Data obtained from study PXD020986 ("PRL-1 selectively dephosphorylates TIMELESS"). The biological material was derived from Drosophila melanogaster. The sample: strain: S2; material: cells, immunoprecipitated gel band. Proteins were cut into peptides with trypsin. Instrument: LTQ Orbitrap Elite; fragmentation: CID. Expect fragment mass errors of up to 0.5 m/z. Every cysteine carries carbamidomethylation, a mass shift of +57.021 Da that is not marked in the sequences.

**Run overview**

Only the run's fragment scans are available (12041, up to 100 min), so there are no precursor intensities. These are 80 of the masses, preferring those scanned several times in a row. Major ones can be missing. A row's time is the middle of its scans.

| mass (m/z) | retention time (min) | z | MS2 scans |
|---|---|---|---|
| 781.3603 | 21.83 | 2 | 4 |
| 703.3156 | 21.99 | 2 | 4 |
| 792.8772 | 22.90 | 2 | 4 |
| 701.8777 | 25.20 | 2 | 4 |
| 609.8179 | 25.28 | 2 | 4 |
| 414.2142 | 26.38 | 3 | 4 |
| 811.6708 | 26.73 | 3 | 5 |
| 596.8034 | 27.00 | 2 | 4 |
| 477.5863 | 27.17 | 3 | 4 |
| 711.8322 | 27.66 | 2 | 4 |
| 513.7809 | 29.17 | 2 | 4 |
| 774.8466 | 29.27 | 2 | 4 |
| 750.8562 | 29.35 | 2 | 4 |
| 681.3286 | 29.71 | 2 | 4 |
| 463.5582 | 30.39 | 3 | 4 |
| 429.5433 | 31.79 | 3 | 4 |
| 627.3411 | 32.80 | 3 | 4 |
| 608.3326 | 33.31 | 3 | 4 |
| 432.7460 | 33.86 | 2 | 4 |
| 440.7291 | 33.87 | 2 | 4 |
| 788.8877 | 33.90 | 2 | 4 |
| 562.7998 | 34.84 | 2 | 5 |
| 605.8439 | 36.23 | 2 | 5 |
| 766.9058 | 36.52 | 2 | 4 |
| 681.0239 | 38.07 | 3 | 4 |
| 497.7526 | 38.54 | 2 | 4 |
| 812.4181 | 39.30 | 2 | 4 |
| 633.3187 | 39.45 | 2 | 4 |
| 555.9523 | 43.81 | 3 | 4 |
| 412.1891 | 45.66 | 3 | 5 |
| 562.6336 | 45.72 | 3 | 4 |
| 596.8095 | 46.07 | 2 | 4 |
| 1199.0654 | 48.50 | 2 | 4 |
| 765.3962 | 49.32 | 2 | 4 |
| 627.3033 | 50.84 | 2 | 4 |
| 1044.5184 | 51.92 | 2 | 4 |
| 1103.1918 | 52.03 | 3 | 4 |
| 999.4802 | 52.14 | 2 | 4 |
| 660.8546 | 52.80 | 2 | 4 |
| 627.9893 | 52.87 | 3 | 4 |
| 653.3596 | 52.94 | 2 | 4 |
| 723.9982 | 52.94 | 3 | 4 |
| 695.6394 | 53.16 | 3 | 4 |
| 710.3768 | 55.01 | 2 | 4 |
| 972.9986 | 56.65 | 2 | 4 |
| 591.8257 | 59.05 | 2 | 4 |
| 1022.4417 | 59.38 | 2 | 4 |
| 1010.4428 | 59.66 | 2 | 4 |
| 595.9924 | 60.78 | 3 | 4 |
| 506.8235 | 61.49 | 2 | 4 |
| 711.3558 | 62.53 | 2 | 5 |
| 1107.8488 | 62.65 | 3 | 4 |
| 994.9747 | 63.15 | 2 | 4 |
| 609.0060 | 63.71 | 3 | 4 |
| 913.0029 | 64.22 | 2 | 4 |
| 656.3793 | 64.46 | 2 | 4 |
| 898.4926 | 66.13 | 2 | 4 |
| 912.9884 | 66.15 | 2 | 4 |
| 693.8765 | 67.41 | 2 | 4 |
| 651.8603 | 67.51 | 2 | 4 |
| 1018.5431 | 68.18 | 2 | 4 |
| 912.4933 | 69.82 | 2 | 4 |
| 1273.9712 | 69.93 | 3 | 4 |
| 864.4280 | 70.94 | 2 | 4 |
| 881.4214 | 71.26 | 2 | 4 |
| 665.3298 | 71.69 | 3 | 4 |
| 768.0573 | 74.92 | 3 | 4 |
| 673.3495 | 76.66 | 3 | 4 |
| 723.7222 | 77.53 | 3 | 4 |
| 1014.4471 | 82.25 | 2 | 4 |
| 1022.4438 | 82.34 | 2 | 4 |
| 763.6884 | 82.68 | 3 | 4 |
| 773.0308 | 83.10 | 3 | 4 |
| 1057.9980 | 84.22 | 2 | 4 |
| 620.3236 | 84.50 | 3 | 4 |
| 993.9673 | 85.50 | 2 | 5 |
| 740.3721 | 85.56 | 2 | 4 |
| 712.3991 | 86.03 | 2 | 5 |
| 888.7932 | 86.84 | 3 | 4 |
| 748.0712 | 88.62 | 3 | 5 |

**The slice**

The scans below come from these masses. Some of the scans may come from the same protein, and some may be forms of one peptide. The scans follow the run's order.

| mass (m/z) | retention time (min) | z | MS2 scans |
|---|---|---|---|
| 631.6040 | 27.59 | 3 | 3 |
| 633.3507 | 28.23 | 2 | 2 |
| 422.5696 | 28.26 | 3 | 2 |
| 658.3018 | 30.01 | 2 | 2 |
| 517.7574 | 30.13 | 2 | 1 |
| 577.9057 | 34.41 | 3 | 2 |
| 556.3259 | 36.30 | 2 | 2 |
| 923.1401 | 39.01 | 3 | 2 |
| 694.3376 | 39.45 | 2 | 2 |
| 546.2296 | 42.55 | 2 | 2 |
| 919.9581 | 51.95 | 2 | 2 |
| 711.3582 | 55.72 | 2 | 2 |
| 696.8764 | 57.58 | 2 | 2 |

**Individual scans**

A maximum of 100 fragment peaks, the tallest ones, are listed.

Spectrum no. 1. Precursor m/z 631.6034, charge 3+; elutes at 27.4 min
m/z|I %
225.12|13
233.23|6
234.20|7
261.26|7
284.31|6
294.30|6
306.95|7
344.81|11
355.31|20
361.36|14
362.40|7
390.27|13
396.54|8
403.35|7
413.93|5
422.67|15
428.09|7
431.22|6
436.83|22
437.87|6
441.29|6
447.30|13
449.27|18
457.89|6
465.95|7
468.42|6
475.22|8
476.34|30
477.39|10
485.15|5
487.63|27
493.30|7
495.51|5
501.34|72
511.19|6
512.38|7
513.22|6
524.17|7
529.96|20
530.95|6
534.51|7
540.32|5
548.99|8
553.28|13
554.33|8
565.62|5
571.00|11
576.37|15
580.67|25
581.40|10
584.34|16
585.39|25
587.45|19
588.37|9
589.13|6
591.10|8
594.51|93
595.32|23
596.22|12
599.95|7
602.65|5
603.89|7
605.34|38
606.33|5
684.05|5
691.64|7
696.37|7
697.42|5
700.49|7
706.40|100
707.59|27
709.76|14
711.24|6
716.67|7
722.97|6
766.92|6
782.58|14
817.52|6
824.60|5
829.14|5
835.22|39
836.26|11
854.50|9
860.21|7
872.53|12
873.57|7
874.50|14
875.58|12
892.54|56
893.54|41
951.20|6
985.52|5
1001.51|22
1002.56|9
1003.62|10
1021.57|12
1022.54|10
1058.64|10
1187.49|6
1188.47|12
Plausible peptides:
- SHSHYPYEGETEDSVR	99%
Protein: Secretory 16, isoform J (Sec16, X2JEY9)
Annotation: 225.12 b2 or b4 2+, 284.31 a3, 355.31 b6 2+, 361.36 y3, 431.22 b4-H2O, 436.83 b7 2+, 449.27 b4, 476.34 y4, 477.39 y4 13C, 501.34 b8 2+, 529.96 b9 2+, 585.39 b10-H2O 2+, 594.51 b10 2+, 605.34 y5, 606.33 y5 13C, 706.40 y6, 707.59 y6 13C, 722.97 y12 2+, 766.92 b13 2+, 782.58 y13-H2O 2+, 817.52 y7-H2O, 835.22 y14 2+, 854.50 b7-H2O, 872.53 b7, 873.57 b7 13C, 874.50 y8-H2O, 892.54 y8, 893.54 y8 13C, 1001.51 b8, 1002.56 b8 13C, 1021.57 y9, 1022.54 y9 13C, 1058.64 b9, 1187.49 b10

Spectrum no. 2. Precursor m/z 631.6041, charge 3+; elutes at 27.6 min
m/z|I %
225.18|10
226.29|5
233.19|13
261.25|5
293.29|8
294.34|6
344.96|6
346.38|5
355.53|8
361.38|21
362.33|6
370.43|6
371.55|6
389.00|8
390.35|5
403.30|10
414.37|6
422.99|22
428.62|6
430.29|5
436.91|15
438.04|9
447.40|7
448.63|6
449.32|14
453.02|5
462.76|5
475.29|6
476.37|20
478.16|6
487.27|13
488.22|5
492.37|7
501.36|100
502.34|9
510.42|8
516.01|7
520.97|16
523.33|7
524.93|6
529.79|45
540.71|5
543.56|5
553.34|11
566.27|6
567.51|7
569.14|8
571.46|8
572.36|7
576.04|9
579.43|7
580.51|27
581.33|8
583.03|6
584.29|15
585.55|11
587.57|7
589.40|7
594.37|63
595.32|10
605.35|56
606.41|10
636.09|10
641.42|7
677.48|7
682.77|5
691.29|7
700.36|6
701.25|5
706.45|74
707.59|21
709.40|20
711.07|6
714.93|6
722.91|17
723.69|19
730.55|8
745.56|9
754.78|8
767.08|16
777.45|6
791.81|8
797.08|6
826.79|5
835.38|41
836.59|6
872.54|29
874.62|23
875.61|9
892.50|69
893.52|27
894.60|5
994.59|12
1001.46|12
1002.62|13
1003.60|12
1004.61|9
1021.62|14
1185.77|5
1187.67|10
Same precursor as scan 1 and at about the same time. Recurring here: scan 1's b13 2+, y3, y4, y5, y6, y8, y9 and y12 2+.
Plausible peptides:
- SHSHYPYEGETEDSVR	99%
Protein: Secretory 16, isoform J (Sec16, X2JEY9)
Annotation: 225.18 b2, 361.38 y3, 362.33 y3 13C, 436.91 b7 2+, 449.32 b4, 476.37 y4, 501.36 b8 2+, 520.97 b9-H2O 2+, 529.79 b9 2+, 585.55 b10-H2O 2+, 594.37 b10 2+ or b5-H2O, 605.35 y5, 606.41 y5 13C, 636.09 b11-H2O 2+, 641.42 y11 2+, 706.45 y6, 707.59 y6 13C, 709.40 b6 or b12 2+, 722.91 y12 2+, 767.08 b13 2+, 791.81 y13 2+, 872.54 b7, 892.50 y8, 893.52 y8 13C, 1001.46 b8, 1021.62 y9, 1187.67 b10

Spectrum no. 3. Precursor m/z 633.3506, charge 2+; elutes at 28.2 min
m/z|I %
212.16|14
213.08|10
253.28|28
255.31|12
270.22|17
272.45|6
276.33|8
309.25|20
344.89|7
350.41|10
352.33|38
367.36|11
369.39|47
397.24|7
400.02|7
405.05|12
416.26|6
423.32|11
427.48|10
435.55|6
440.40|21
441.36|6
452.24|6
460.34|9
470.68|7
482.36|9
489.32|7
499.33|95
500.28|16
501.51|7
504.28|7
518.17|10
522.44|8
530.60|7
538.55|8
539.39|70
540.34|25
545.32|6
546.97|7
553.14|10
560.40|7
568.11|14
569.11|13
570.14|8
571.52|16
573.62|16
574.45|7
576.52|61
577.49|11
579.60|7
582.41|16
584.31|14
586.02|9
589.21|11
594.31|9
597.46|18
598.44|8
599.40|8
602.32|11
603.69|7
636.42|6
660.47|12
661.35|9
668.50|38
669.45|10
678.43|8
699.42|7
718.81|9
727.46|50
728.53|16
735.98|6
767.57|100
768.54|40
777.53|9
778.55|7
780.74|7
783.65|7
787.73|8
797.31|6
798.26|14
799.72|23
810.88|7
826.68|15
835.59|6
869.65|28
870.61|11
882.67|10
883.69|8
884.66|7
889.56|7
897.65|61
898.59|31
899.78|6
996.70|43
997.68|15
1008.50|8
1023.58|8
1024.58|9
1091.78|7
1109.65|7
Plausible peptides:
- LRNDVEVAPPR	99%
Protein: Secretory 16, isoform J (Sec16, X2JEY9)
Annotation: 253.28 b2-NH3, 255.31 y2-NH3, 270.22 b2, 272.45 y2, 352.33 y3-NH3, 367.36 b3-NH3, 369.39 y3, 423.32 y4-NH3, 440.40 y4, 441.36 y4 13C, 482.36 b4-NH3, 499.33 b4, 500.28 b4 13C, 522.44 y5-NH3, 539.39 y5, 540.34 y5 13C, 668.50 y6, 669.45 y6 13C, 727.46 b6, 728.53 b6 13C, 767.57 y7, 768.54 y7 13C, 826.68 b7, 882.67 y8, 897.65 b8, 898.59 b8 13C, 996.70 y9, 997.68 y9 13C, 1091.78 b10

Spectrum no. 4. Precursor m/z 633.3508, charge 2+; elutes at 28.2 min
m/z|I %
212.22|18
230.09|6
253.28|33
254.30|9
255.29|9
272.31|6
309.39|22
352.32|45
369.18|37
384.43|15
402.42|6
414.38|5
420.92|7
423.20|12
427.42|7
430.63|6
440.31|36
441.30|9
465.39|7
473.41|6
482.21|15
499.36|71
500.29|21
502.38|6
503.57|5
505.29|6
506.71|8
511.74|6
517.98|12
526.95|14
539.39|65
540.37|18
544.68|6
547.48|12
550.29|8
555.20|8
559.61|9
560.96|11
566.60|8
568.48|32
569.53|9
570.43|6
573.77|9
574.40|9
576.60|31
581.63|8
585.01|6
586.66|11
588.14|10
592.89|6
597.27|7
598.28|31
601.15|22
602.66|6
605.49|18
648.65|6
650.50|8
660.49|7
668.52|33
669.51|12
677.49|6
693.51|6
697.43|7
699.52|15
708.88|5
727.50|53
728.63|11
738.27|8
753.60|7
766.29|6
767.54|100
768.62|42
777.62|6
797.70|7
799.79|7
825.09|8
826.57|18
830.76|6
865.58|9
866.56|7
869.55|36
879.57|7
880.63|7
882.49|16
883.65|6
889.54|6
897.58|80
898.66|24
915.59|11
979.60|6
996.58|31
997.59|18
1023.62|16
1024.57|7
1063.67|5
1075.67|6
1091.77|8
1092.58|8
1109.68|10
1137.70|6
The same precursor as scan 3 and at about the same time. Recurring here: scan 3's y2, y3, y4, y5, y6, y7, y8 and y9.
Plausible peptides:
- LRNDVEVAPPR	99%
Protein: Secretory 16, isoform J (Sec16, X2JEY9)
Annotation: 253.28 b2-NH3, 272.31 y2, 352.32 y3-NH3, 369.18 y3, 384.43 b3 or y7 2+, 440.31 y4, 441.30 y4 13C, 499.36 b4, 500.29 b4 13C, 539.39 y5, 540.37 y5 13C, 598.28 b5, 650.50 y6-H2O, 668.52 y6, 669.51 y6 13C, 727.50 b6, 728.63 b6 13C, 767.54 y7, 768.62 y7 13C, 826.57 b7, 879.57 b8-H2O, 880.63 b8-NH3, 882.49 y8, 883.65 y8 13C, 897.58 b8, 898.66 b8 13C, 979.60 y9-NH3, 996.58 y9, 997.59 y9 13C, 1063.67 a10, 1091.77 b10

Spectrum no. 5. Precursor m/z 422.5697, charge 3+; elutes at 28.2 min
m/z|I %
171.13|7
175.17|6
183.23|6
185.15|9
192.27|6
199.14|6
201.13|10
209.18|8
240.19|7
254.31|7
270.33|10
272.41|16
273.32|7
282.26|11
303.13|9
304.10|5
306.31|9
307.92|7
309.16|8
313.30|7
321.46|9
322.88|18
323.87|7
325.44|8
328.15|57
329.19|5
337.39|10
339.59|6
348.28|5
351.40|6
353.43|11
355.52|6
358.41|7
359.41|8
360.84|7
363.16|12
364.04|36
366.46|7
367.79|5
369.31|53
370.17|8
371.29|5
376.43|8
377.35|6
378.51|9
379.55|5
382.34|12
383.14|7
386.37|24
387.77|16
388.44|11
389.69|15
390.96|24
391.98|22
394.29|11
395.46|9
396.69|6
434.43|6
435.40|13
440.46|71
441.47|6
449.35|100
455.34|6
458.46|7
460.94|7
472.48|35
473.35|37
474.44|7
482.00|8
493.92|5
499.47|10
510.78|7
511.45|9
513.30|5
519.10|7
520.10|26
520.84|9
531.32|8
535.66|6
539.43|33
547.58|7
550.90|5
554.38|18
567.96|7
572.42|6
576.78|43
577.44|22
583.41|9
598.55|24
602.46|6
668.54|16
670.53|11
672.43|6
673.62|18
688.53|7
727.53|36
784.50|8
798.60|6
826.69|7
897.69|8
Same neutral mass as scan 4, in a different charge state and at about the same time. The peaks in common include that scan's b6, b7, b8, y2, y3, y4, y5 and y6.
Plausible peptides:
- LRNDVEVAPPR	99%
Protein: Secretory 16, isoform J (Sec16, X2JEY9)
Annotation: 175.17 y1, 254.31 y2-H2O, 270.33 b2 or y5 2+, 272.41 y2, 351.40 y3-H2O, 369.31 y3, 370.17 y3 13C, 440.46 y4, 441.47 y4 13C, 449.35 b8 2+, 539.43 y5, 576.78 y10 2+, 598.55 b5, 668.54 y6, 727.53 b6, 826.69 b7, 897.69 b8

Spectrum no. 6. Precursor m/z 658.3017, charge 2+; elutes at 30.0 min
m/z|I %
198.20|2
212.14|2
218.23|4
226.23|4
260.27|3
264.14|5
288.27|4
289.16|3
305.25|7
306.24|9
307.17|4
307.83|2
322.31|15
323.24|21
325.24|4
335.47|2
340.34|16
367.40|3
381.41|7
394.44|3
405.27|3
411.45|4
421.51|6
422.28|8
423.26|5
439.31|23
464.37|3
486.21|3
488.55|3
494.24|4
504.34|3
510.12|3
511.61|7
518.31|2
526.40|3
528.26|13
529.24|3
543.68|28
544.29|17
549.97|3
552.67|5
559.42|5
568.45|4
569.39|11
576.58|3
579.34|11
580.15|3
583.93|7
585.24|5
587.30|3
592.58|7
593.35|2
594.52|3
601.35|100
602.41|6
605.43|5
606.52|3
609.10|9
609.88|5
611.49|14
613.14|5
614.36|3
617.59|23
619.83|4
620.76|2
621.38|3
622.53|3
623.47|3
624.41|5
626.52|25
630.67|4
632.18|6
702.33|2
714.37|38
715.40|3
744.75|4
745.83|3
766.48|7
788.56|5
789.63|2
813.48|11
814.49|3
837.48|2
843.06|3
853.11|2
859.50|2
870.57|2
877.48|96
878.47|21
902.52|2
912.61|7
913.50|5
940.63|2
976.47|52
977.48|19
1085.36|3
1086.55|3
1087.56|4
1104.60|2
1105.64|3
Plausible peptides:
- NPQVYADM(ox)YAK	99%
Protein: Secretory 16, isoform J (Sec16, X2JEY9)
Annotation: 212.14 b2, 218.23 y2, 322.31 b3-H2O or y5 2+, 323.24 b3-NH3, 340.34 b3, 381.41 y3, 422.28 b4-NH3, 439.31 b4, 528.26 y4, 529.24 y4 13C, 601.35 y10 2+, 714.37 y6, 715.40 y6 13C, 859.50 y7-H2O, 877.48 y7, 878.47 y7 13C, 976.47 y8, 977.48 y8 13C, 1087.56 y9-NH3, 1104.60 y9

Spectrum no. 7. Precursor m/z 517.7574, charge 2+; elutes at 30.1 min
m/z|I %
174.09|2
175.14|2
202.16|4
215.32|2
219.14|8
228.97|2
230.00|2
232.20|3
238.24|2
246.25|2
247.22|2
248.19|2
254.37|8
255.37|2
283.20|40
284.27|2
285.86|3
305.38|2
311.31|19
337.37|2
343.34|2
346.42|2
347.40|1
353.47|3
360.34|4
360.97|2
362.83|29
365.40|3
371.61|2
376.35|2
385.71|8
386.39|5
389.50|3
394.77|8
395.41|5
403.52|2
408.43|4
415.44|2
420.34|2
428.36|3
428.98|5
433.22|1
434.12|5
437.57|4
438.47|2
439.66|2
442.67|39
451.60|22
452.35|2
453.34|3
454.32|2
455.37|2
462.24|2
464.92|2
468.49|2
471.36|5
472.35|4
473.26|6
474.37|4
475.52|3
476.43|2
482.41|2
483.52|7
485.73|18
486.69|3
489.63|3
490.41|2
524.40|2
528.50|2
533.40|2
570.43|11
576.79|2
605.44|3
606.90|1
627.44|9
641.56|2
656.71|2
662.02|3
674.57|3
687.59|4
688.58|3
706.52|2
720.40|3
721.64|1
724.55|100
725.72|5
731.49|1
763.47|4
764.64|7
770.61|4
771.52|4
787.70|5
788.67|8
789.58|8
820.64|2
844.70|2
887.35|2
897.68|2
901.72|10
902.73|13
Plausible peptides:
- M(ox)YPGPLQGR	99%
Protein: Secretory 16, isoform J (Sec16, X2JEY9)
Annotation: 232.20 y2, 283.20 a2, 311.31 b2, 360.34 y3, 362.83 y7 2+, 473.26 y4, 570.43 y5, 627.44 y6, 724.55 y7, 725.72 y7 13C

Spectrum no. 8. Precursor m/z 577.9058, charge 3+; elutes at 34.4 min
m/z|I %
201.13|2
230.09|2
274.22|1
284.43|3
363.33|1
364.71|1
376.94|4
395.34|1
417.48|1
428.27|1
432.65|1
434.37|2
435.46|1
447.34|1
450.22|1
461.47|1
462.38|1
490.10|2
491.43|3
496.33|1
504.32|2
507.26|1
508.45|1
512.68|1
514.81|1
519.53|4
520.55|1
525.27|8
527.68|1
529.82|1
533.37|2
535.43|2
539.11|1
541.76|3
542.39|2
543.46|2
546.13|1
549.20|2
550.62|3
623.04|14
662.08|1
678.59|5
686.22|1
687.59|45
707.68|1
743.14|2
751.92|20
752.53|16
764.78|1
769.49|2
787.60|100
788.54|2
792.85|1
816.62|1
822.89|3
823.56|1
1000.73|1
Plausible peptides:
- SAAEEDFDDYERER	99%
Protein: Secretory 16, isoform J (Sec16, X2JEY9)
Annotation: 230.09 b3, 376.94 y5 2+, 434.37 y6 2+, 525.27 y12 3+, 623.04 y9 2+, 687.59 y10 2+, 751.92 y11 2+, 752.53 y5, 787.60 y12 2+, 822.89 y13 2+

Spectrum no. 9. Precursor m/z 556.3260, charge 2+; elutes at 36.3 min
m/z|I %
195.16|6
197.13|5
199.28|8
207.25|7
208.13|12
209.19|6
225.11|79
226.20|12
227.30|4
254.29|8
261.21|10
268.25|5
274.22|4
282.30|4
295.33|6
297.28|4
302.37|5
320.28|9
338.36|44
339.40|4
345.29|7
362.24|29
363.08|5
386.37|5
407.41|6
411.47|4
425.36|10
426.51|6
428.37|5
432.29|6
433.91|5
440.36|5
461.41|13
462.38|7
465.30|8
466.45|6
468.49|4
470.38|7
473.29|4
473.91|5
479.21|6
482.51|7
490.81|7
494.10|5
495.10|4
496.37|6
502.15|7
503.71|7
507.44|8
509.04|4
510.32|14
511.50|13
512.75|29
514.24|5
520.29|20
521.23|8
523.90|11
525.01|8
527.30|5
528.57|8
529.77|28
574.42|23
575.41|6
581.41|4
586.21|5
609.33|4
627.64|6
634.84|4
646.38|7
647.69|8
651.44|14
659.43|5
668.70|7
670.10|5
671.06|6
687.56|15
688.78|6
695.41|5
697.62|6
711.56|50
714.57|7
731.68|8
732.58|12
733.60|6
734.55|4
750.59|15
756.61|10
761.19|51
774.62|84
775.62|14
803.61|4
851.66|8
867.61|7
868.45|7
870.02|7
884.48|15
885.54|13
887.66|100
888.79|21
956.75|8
Plausible peptides:
- SHLSILVTNK	99%
Protein: Secretory 16, isoform J (Sec16, X2JEY9)
Annotation: 197.13 a2, 207.25 b2-H2O, 225.11 b2, 261.21 y2, 320.28 b3-H2O, 338.36 b3, 345.29 y3-NH3, 362.24 y3, 363.08 y3 13C, 425.36 b4, 461.41 y4, 520.29 b5-H2O, 521.23 b5-H2O 13C, 574.42 y5, 575.41 y5 13C, 651.44 b6, 687.56 y6, 732.58 b7-H2O, 733.60 b7-H2O 13C, 750.59 b7, 756.61 y7-H2O, 774.62 y7, 775.62 y7 13C, 851.66 b8, 887.66 y8, 888.79 y8 13C

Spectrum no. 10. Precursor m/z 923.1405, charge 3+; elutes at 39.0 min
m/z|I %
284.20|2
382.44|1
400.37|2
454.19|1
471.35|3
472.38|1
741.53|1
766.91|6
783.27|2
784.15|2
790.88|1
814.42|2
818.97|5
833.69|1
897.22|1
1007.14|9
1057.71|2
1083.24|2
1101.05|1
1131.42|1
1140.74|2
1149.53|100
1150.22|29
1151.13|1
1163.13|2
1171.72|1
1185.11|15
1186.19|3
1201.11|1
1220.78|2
Plausible peptides:
- AAADAAPSTYGGVAGTAGPVTNTAVARPPR	60%
- anything else	40%
Protein: Secretory 16, isoform J (Sec16, X2JEY9), if the peptide is right
Annotation: 471.35 b6, 472.38 b6 13C, 1149.53 y24 2+, 1185.11 y25 2+

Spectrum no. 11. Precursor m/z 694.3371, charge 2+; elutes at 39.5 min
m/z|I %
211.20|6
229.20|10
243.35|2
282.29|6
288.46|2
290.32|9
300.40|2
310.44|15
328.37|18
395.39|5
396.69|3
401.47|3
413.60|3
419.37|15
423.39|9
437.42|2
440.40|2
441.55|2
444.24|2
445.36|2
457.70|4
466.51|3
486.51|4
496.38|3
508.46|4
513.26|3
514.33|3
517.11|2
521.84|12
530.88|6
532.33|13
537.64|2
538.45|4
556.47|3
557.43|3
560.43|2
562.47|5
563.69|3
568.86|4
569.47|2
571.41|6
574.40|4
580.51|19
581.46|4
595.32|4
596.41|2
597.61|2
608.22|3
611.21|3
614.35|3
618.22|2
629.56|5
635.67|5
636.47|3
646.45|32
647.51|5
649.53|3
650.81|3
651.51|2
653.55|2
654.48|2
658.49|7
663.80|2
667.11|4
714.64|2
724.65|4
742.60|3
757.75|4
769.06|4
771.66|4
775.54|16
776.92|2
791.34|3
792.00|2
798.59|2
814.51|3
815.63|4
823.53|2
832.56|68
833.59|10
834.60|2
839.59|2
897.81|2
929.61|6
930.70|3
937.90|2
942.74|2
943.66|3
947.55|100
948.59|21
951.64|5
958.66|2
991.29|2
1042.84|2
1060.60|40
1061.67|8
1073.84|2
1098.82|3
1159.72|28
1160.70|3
Plausible peptides:
- EVVLDGENLEDR	99%
Protein: Secretory 16, isoform J (Sec16, X2JEY9)
Annotation: 211.20 b2-H2O, 229.20 b2, 290.32 y2, 300.40 a3, 310.44 b3-H2O, 328.37 b3, 419.37 y3, 423.39 b4-H2O, 441.55 b4, 521.84 y9-H2O 2+, 532.33 y4, 538.45 b5-H2O, 556.47 b5, 580.51 y10 2+, 646.45 y5, 647.51 y5 13C, 742.60 b7, 775.54 y6, 814.51 y7-H2O, 832.56 y7, 833.59 y7 13C, 929.61 y8-H2O, 930.70 y8-H2O 13C, 947.55 y8, 948.59 y8 13C, 951.64 b9-H2O, 1060.60 y9, 1061.67 y9 13C, 1098.82 b10, 1159.72 y10, 1160.70 y10 13C

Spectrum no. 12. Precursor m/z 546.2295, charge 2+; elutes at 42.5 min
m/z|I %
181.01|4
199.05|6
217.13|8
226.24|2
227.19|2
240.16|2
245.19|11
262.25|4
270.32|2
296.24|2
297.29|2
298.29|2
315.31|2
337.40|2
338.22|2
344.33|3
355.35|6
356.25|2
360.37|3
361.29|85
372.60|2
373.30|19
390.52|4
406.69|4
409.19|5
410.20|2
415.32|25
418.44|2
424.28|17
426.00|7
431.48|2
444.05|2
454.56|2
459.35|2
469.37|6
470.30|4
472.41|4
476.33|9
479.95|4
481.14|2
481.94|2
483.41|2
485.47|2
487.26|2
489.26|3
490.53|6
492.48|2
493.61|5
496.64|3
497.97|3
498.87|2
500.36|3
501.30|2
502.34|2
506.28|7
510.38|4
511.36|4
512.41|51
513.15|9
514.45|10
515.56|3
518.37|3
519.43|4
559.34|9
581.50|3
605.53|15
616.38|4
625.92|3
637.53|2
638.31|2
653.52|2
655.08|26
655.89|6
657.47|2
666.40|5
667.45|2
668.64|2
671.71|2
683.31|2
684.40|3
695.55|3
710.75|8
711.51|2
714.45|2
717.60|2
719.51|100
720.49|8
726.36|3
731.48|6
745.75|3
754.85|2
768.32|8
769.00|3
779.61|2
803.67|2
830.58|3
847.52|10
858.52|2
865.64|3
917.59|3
Plausible peptides:
- DEQWGDWR	98%
Protein: Secretory 16, isoform J (Sec16, X2JEY9)
Annotation: 217.13 a2, 227.19 b2-H2O, 245.19 b2, 344.33 y2-NH3, 361.29 y2, 373.30 b3, 415.32 y6-H2O 2+, 424.28 y6 2+, 476.33 y3, 559.34 b4, 616.38 b5, 714.45 b6-NH3, 719.51 y5, 720.49 y5 13C, 731.48 b6, 847.52 y6

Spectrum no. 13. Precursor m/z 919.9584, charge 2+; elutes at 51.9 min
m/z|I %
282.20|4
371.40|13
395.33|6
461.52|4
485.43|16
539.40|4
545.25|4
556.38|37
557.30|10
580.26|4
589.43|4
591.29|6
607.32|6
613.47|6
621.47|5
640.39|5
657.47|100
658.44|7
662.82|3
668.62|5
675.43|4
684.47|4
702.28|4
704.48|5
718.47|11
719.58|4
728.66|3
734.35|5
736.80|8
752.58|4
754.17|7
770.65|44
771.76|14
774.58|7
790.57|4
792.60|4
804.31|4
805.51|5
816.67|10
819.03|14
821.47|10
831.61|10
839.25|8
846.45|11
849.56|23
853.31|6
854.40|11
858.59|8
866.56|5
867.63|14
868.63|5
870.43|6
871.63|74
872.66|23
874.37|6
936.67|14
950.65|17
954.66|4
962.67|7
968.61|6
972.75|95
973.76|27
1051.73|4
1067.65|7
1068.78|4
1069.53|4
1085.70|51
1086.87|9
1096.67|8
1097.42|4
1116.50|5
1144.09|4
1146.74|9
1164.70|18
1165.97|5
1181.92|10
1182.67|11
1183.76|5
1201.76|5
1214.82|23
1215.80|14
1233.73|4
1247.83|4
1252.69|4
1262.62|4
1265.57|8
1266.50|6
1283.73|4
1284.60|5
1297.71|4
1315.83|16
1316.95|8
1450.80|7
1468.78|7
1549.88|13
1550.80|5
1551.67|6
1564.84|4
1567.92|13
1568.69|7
Plausible peptides:
- YDSSATELTTLTANVPR	99%
Protein: Secretory 16, isoform J (Sec16, X2JEY9)
Annotation: 371.40 y3, 485.43 y4, 539.40 y5-NH3, 556.38 y5, 557.30 y5 13C, 607.32 b6-H2O, 640.39 y6-NH3, 657.47 y6, 658.44 y6 13C, 752.58 y7-H2O, 770.65 y7, 771.76 y7 13C, 849.56 b8-H2O, 867.63 b8, 868.63 b8 13C, 871.63 y8, 872.66 y8 13C, 954.66 y9-H2O, 968.61 b9, 972.75 y9, 973.76 y9 13C, 1069.53 b10, 1085.70 y10, 1086.87 y10 13C, 1164.70 b11-H2O, 1182.67 b11, 1183.76 b11 13C, 1214.82 y11, 1215.80 y11 13C, 1283.73 b12, 1315.83 y12, 1316.95 y12 13C, 1450.80 b14-H2O, 1468.78 b14, 1549.88 b15-H2O, 1567.92 b15

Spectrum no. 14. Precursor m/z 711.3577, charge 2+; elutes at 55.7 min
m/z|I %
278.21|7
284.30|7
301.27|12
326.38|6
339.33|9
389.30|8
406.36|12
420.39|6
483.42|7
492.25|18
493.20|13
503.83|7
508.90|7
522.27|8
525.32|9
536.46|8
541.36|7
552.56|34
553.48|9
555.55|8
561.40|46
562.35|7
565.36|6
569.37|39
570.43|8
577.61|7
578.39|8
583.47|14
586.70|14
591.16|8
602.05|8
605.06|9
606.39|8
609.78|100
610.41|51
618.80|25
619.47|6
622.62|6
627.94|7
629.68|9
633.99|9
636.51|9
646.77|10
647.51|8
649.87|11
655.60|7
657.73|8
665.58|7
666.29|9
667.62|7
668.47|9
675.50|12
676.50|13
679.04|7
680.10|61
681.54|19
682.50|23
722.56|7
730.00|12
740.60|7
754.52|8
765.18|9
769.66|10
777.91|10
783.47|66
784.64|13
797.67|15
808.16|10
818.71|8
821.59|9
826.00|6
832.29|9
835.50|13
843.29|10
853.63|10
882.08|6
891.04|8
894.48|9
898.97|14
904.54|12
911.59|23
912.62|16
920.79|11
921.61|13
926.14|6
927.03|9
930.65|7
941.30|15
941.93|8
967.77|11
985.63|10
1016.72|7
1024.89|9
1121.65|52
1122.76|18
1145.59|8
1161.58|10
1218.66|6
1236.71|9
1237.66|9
Plausible peptides:
- ANDPLQTLYQMK	99%
Protein: Secretory 16, isoform J (Sec16, X2JEY9)
Annotation: 278.21 y2, 284.30 b3-NH3, 301.27 b3, 389.30 y3-NH3, 406.36 y3, 483.42 a5, 552.56 y9-H2O 2+, 561.40 y9 2+, 569.37 y4, 570.43 y4 13C, 682.50 y5, 722.56 b7-H2O, 783.47 y6, 784.64 y6 13C, 835.50 b8-H2O, 853.63 b8, 894.48 y7-NH3, 911.59 y7, 912.62 y7 13C, 1016.72 b9, 1121.65 y9, 1122.76 y9 13C, 1218.66 y10-H2O, 1236.71 y10

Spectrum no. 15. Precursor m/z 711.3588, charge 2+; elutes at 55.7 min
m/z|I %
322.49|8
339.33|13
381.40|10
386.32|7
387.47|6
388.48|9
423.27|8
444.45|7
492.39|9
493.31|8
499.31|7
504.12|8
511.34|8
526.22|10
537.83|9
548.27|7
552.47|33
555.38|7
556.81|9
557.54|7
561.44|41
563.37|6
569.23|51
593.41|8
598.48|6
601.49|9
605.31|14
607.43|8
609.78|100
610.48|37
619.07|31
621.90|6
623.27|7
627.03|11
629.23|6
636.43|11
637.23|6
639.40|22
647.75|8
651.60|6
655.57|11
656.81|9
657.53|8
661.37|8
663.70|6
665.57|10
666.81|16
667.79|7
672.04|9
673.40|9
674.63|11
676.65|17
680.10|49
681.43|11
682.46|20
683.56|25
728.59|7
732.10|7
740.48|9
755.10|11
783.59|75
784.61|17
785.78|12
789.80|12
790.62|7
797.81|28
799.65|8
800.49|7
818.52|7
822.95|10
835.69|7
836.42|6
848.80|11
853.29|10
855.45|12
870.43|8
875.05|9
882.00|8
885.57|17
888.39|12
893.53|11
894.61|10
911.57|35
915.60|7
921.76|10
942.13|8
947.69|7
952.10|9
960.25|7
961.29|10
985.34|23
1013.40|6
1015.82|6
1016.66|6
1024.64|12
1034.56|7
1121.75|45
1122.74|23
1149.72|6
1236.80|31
Same precursor as scan 14 and at about the same time. The peaks in common include scan 14's y4, y5, y6, y7, y9, y9 2+ and y10.
Plausible peptides:
- ANDPLQTLYQMK	99%
Protein: Secretory 16, isoform J (Sec16, X2JEY9)
Annotation: 511.34 b5, 561.44 y9 2+, 569.23 y4, 619.07 y10 2+, 639.40 b6, 682.46 y5, 740.48 b7, 783.59 y6, 784.61 y6 13C, 836.42 b8-NH3, 893.53 y7-H2O, 911.57 y7, 1024.64 y8, 1121.75 y9, 1122.74 y9 13C, 1236.80 y10

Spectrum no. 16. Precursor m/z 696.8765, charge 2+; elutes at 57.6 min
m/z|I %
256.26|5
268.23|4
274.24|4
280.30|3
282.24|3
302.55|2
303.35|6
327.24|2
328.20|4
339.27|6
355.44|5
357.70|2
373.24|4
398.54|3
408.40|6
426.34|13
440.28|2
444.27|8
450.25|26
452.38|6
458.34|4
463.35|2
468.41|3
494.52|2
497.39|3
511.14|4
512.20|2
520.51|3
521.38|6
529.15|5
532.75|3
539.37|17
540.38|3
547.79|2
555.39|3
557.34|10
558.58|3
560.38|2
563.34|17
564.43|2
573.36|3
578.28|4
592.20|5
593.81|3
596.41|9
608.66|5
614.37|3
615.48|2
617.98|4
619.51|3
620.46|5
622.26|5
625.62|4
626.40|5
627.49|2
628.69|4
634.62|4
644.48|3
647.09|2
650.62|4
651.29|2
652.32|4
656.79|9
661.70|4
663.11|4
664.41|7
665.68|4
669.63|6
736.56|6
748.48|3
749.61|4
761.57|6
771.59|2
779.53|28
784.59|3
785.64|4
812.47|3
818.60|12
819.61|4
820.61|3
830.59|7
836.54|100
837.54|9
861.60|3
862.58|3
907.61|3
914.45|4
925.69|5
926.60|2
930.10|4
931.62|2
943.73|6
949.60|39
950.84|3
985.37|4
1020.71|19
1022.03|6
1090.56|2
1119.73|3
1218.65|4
Plausible peptides:
- SSVVALGDTLFQR	99%
Protein: Secretory 16, isoform J (Sec16, X2JEY9)
Annotation: 256.26 b3-H2O, 274.24 b3, 303.35 y2, 373.24 b4, 426.34 b5-H2O, 444.27 b5, 450.25 y3, 539.37 b6-H2O, 540.38 b6-H2O 13C, 557.34 b6, 563.34 y4, 564.43 y4 13C, 596.41 b7-H2O, 614.37 b7, 664.41 y5, 761.57 y6-H2O, 779.53 y6, 812.47 b9-H2O, 818.60 y7-H2O, 819.61 y7-H2O 13C, 830.59 b9, 836.54 y7, 837.54 y7 13C, 925.69 b10-H2O, 926.60 b10-H2O 13C, 931.62 y8-H2O, 943.73 b10, 949.60 y8, 1020.71 y9, 1090.56 b11, 1119.73 y10

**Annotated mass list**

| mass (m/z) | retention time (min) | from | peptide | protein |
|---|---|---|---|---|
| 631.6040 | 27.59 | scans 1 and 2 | SHSHYPYEGETEDSVR | Sec16 |
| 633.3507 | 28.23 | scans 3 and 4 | LRNDVEVAPPR | Sec16 |
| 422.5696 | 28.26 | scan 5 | LRNDVEVAPPR | Sec16 |
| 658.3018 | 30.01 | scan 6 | NPQVYADM(ox)YAK | Sec16 |
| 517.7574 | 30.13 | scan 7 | M(ox)YPGPLQGR | Sec16 |
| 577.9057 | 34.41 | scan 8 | SAAEEDFDDYERER | Sec16 |
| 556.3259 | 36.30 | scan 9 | SHLSILVTNK | Sec16 |
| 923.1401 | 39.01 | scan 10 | AAADAAPSTYGGVAGTAGPVTNTAVARPPR (uncertain) | Sec16, if the peptide is right |
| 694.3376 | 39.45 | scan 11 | EVVLDGENLEDR | Sec16 |
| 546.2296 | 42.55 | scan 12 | DEQWGDWR | Sec16 |
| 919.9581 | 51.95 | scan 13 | YDSSATELTTLTANVPR | Sec16 |
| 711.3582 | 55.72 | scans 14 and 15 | ANDPLQTLYQMK | Sec16 |
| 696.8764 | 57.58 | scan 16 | SSVVALGDTLFQR | Sec16 |

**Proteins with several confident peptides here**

- Scans 1, 2, 3, 4, 5, 6, 7, 8, 9, 11, 12, 13, 14, 15 and 16: 11 peptides of Secretory 16, isoform J (Sec16, X2JEY9). These scans cover residues 621-632, 747-762, 870-883, 953-963, 1199-1209, 1220-1228, 1433-1444, 1457-1474, 1483-1495 and 1515-1531 of its 2242 residues. Scan 10 may belong here too.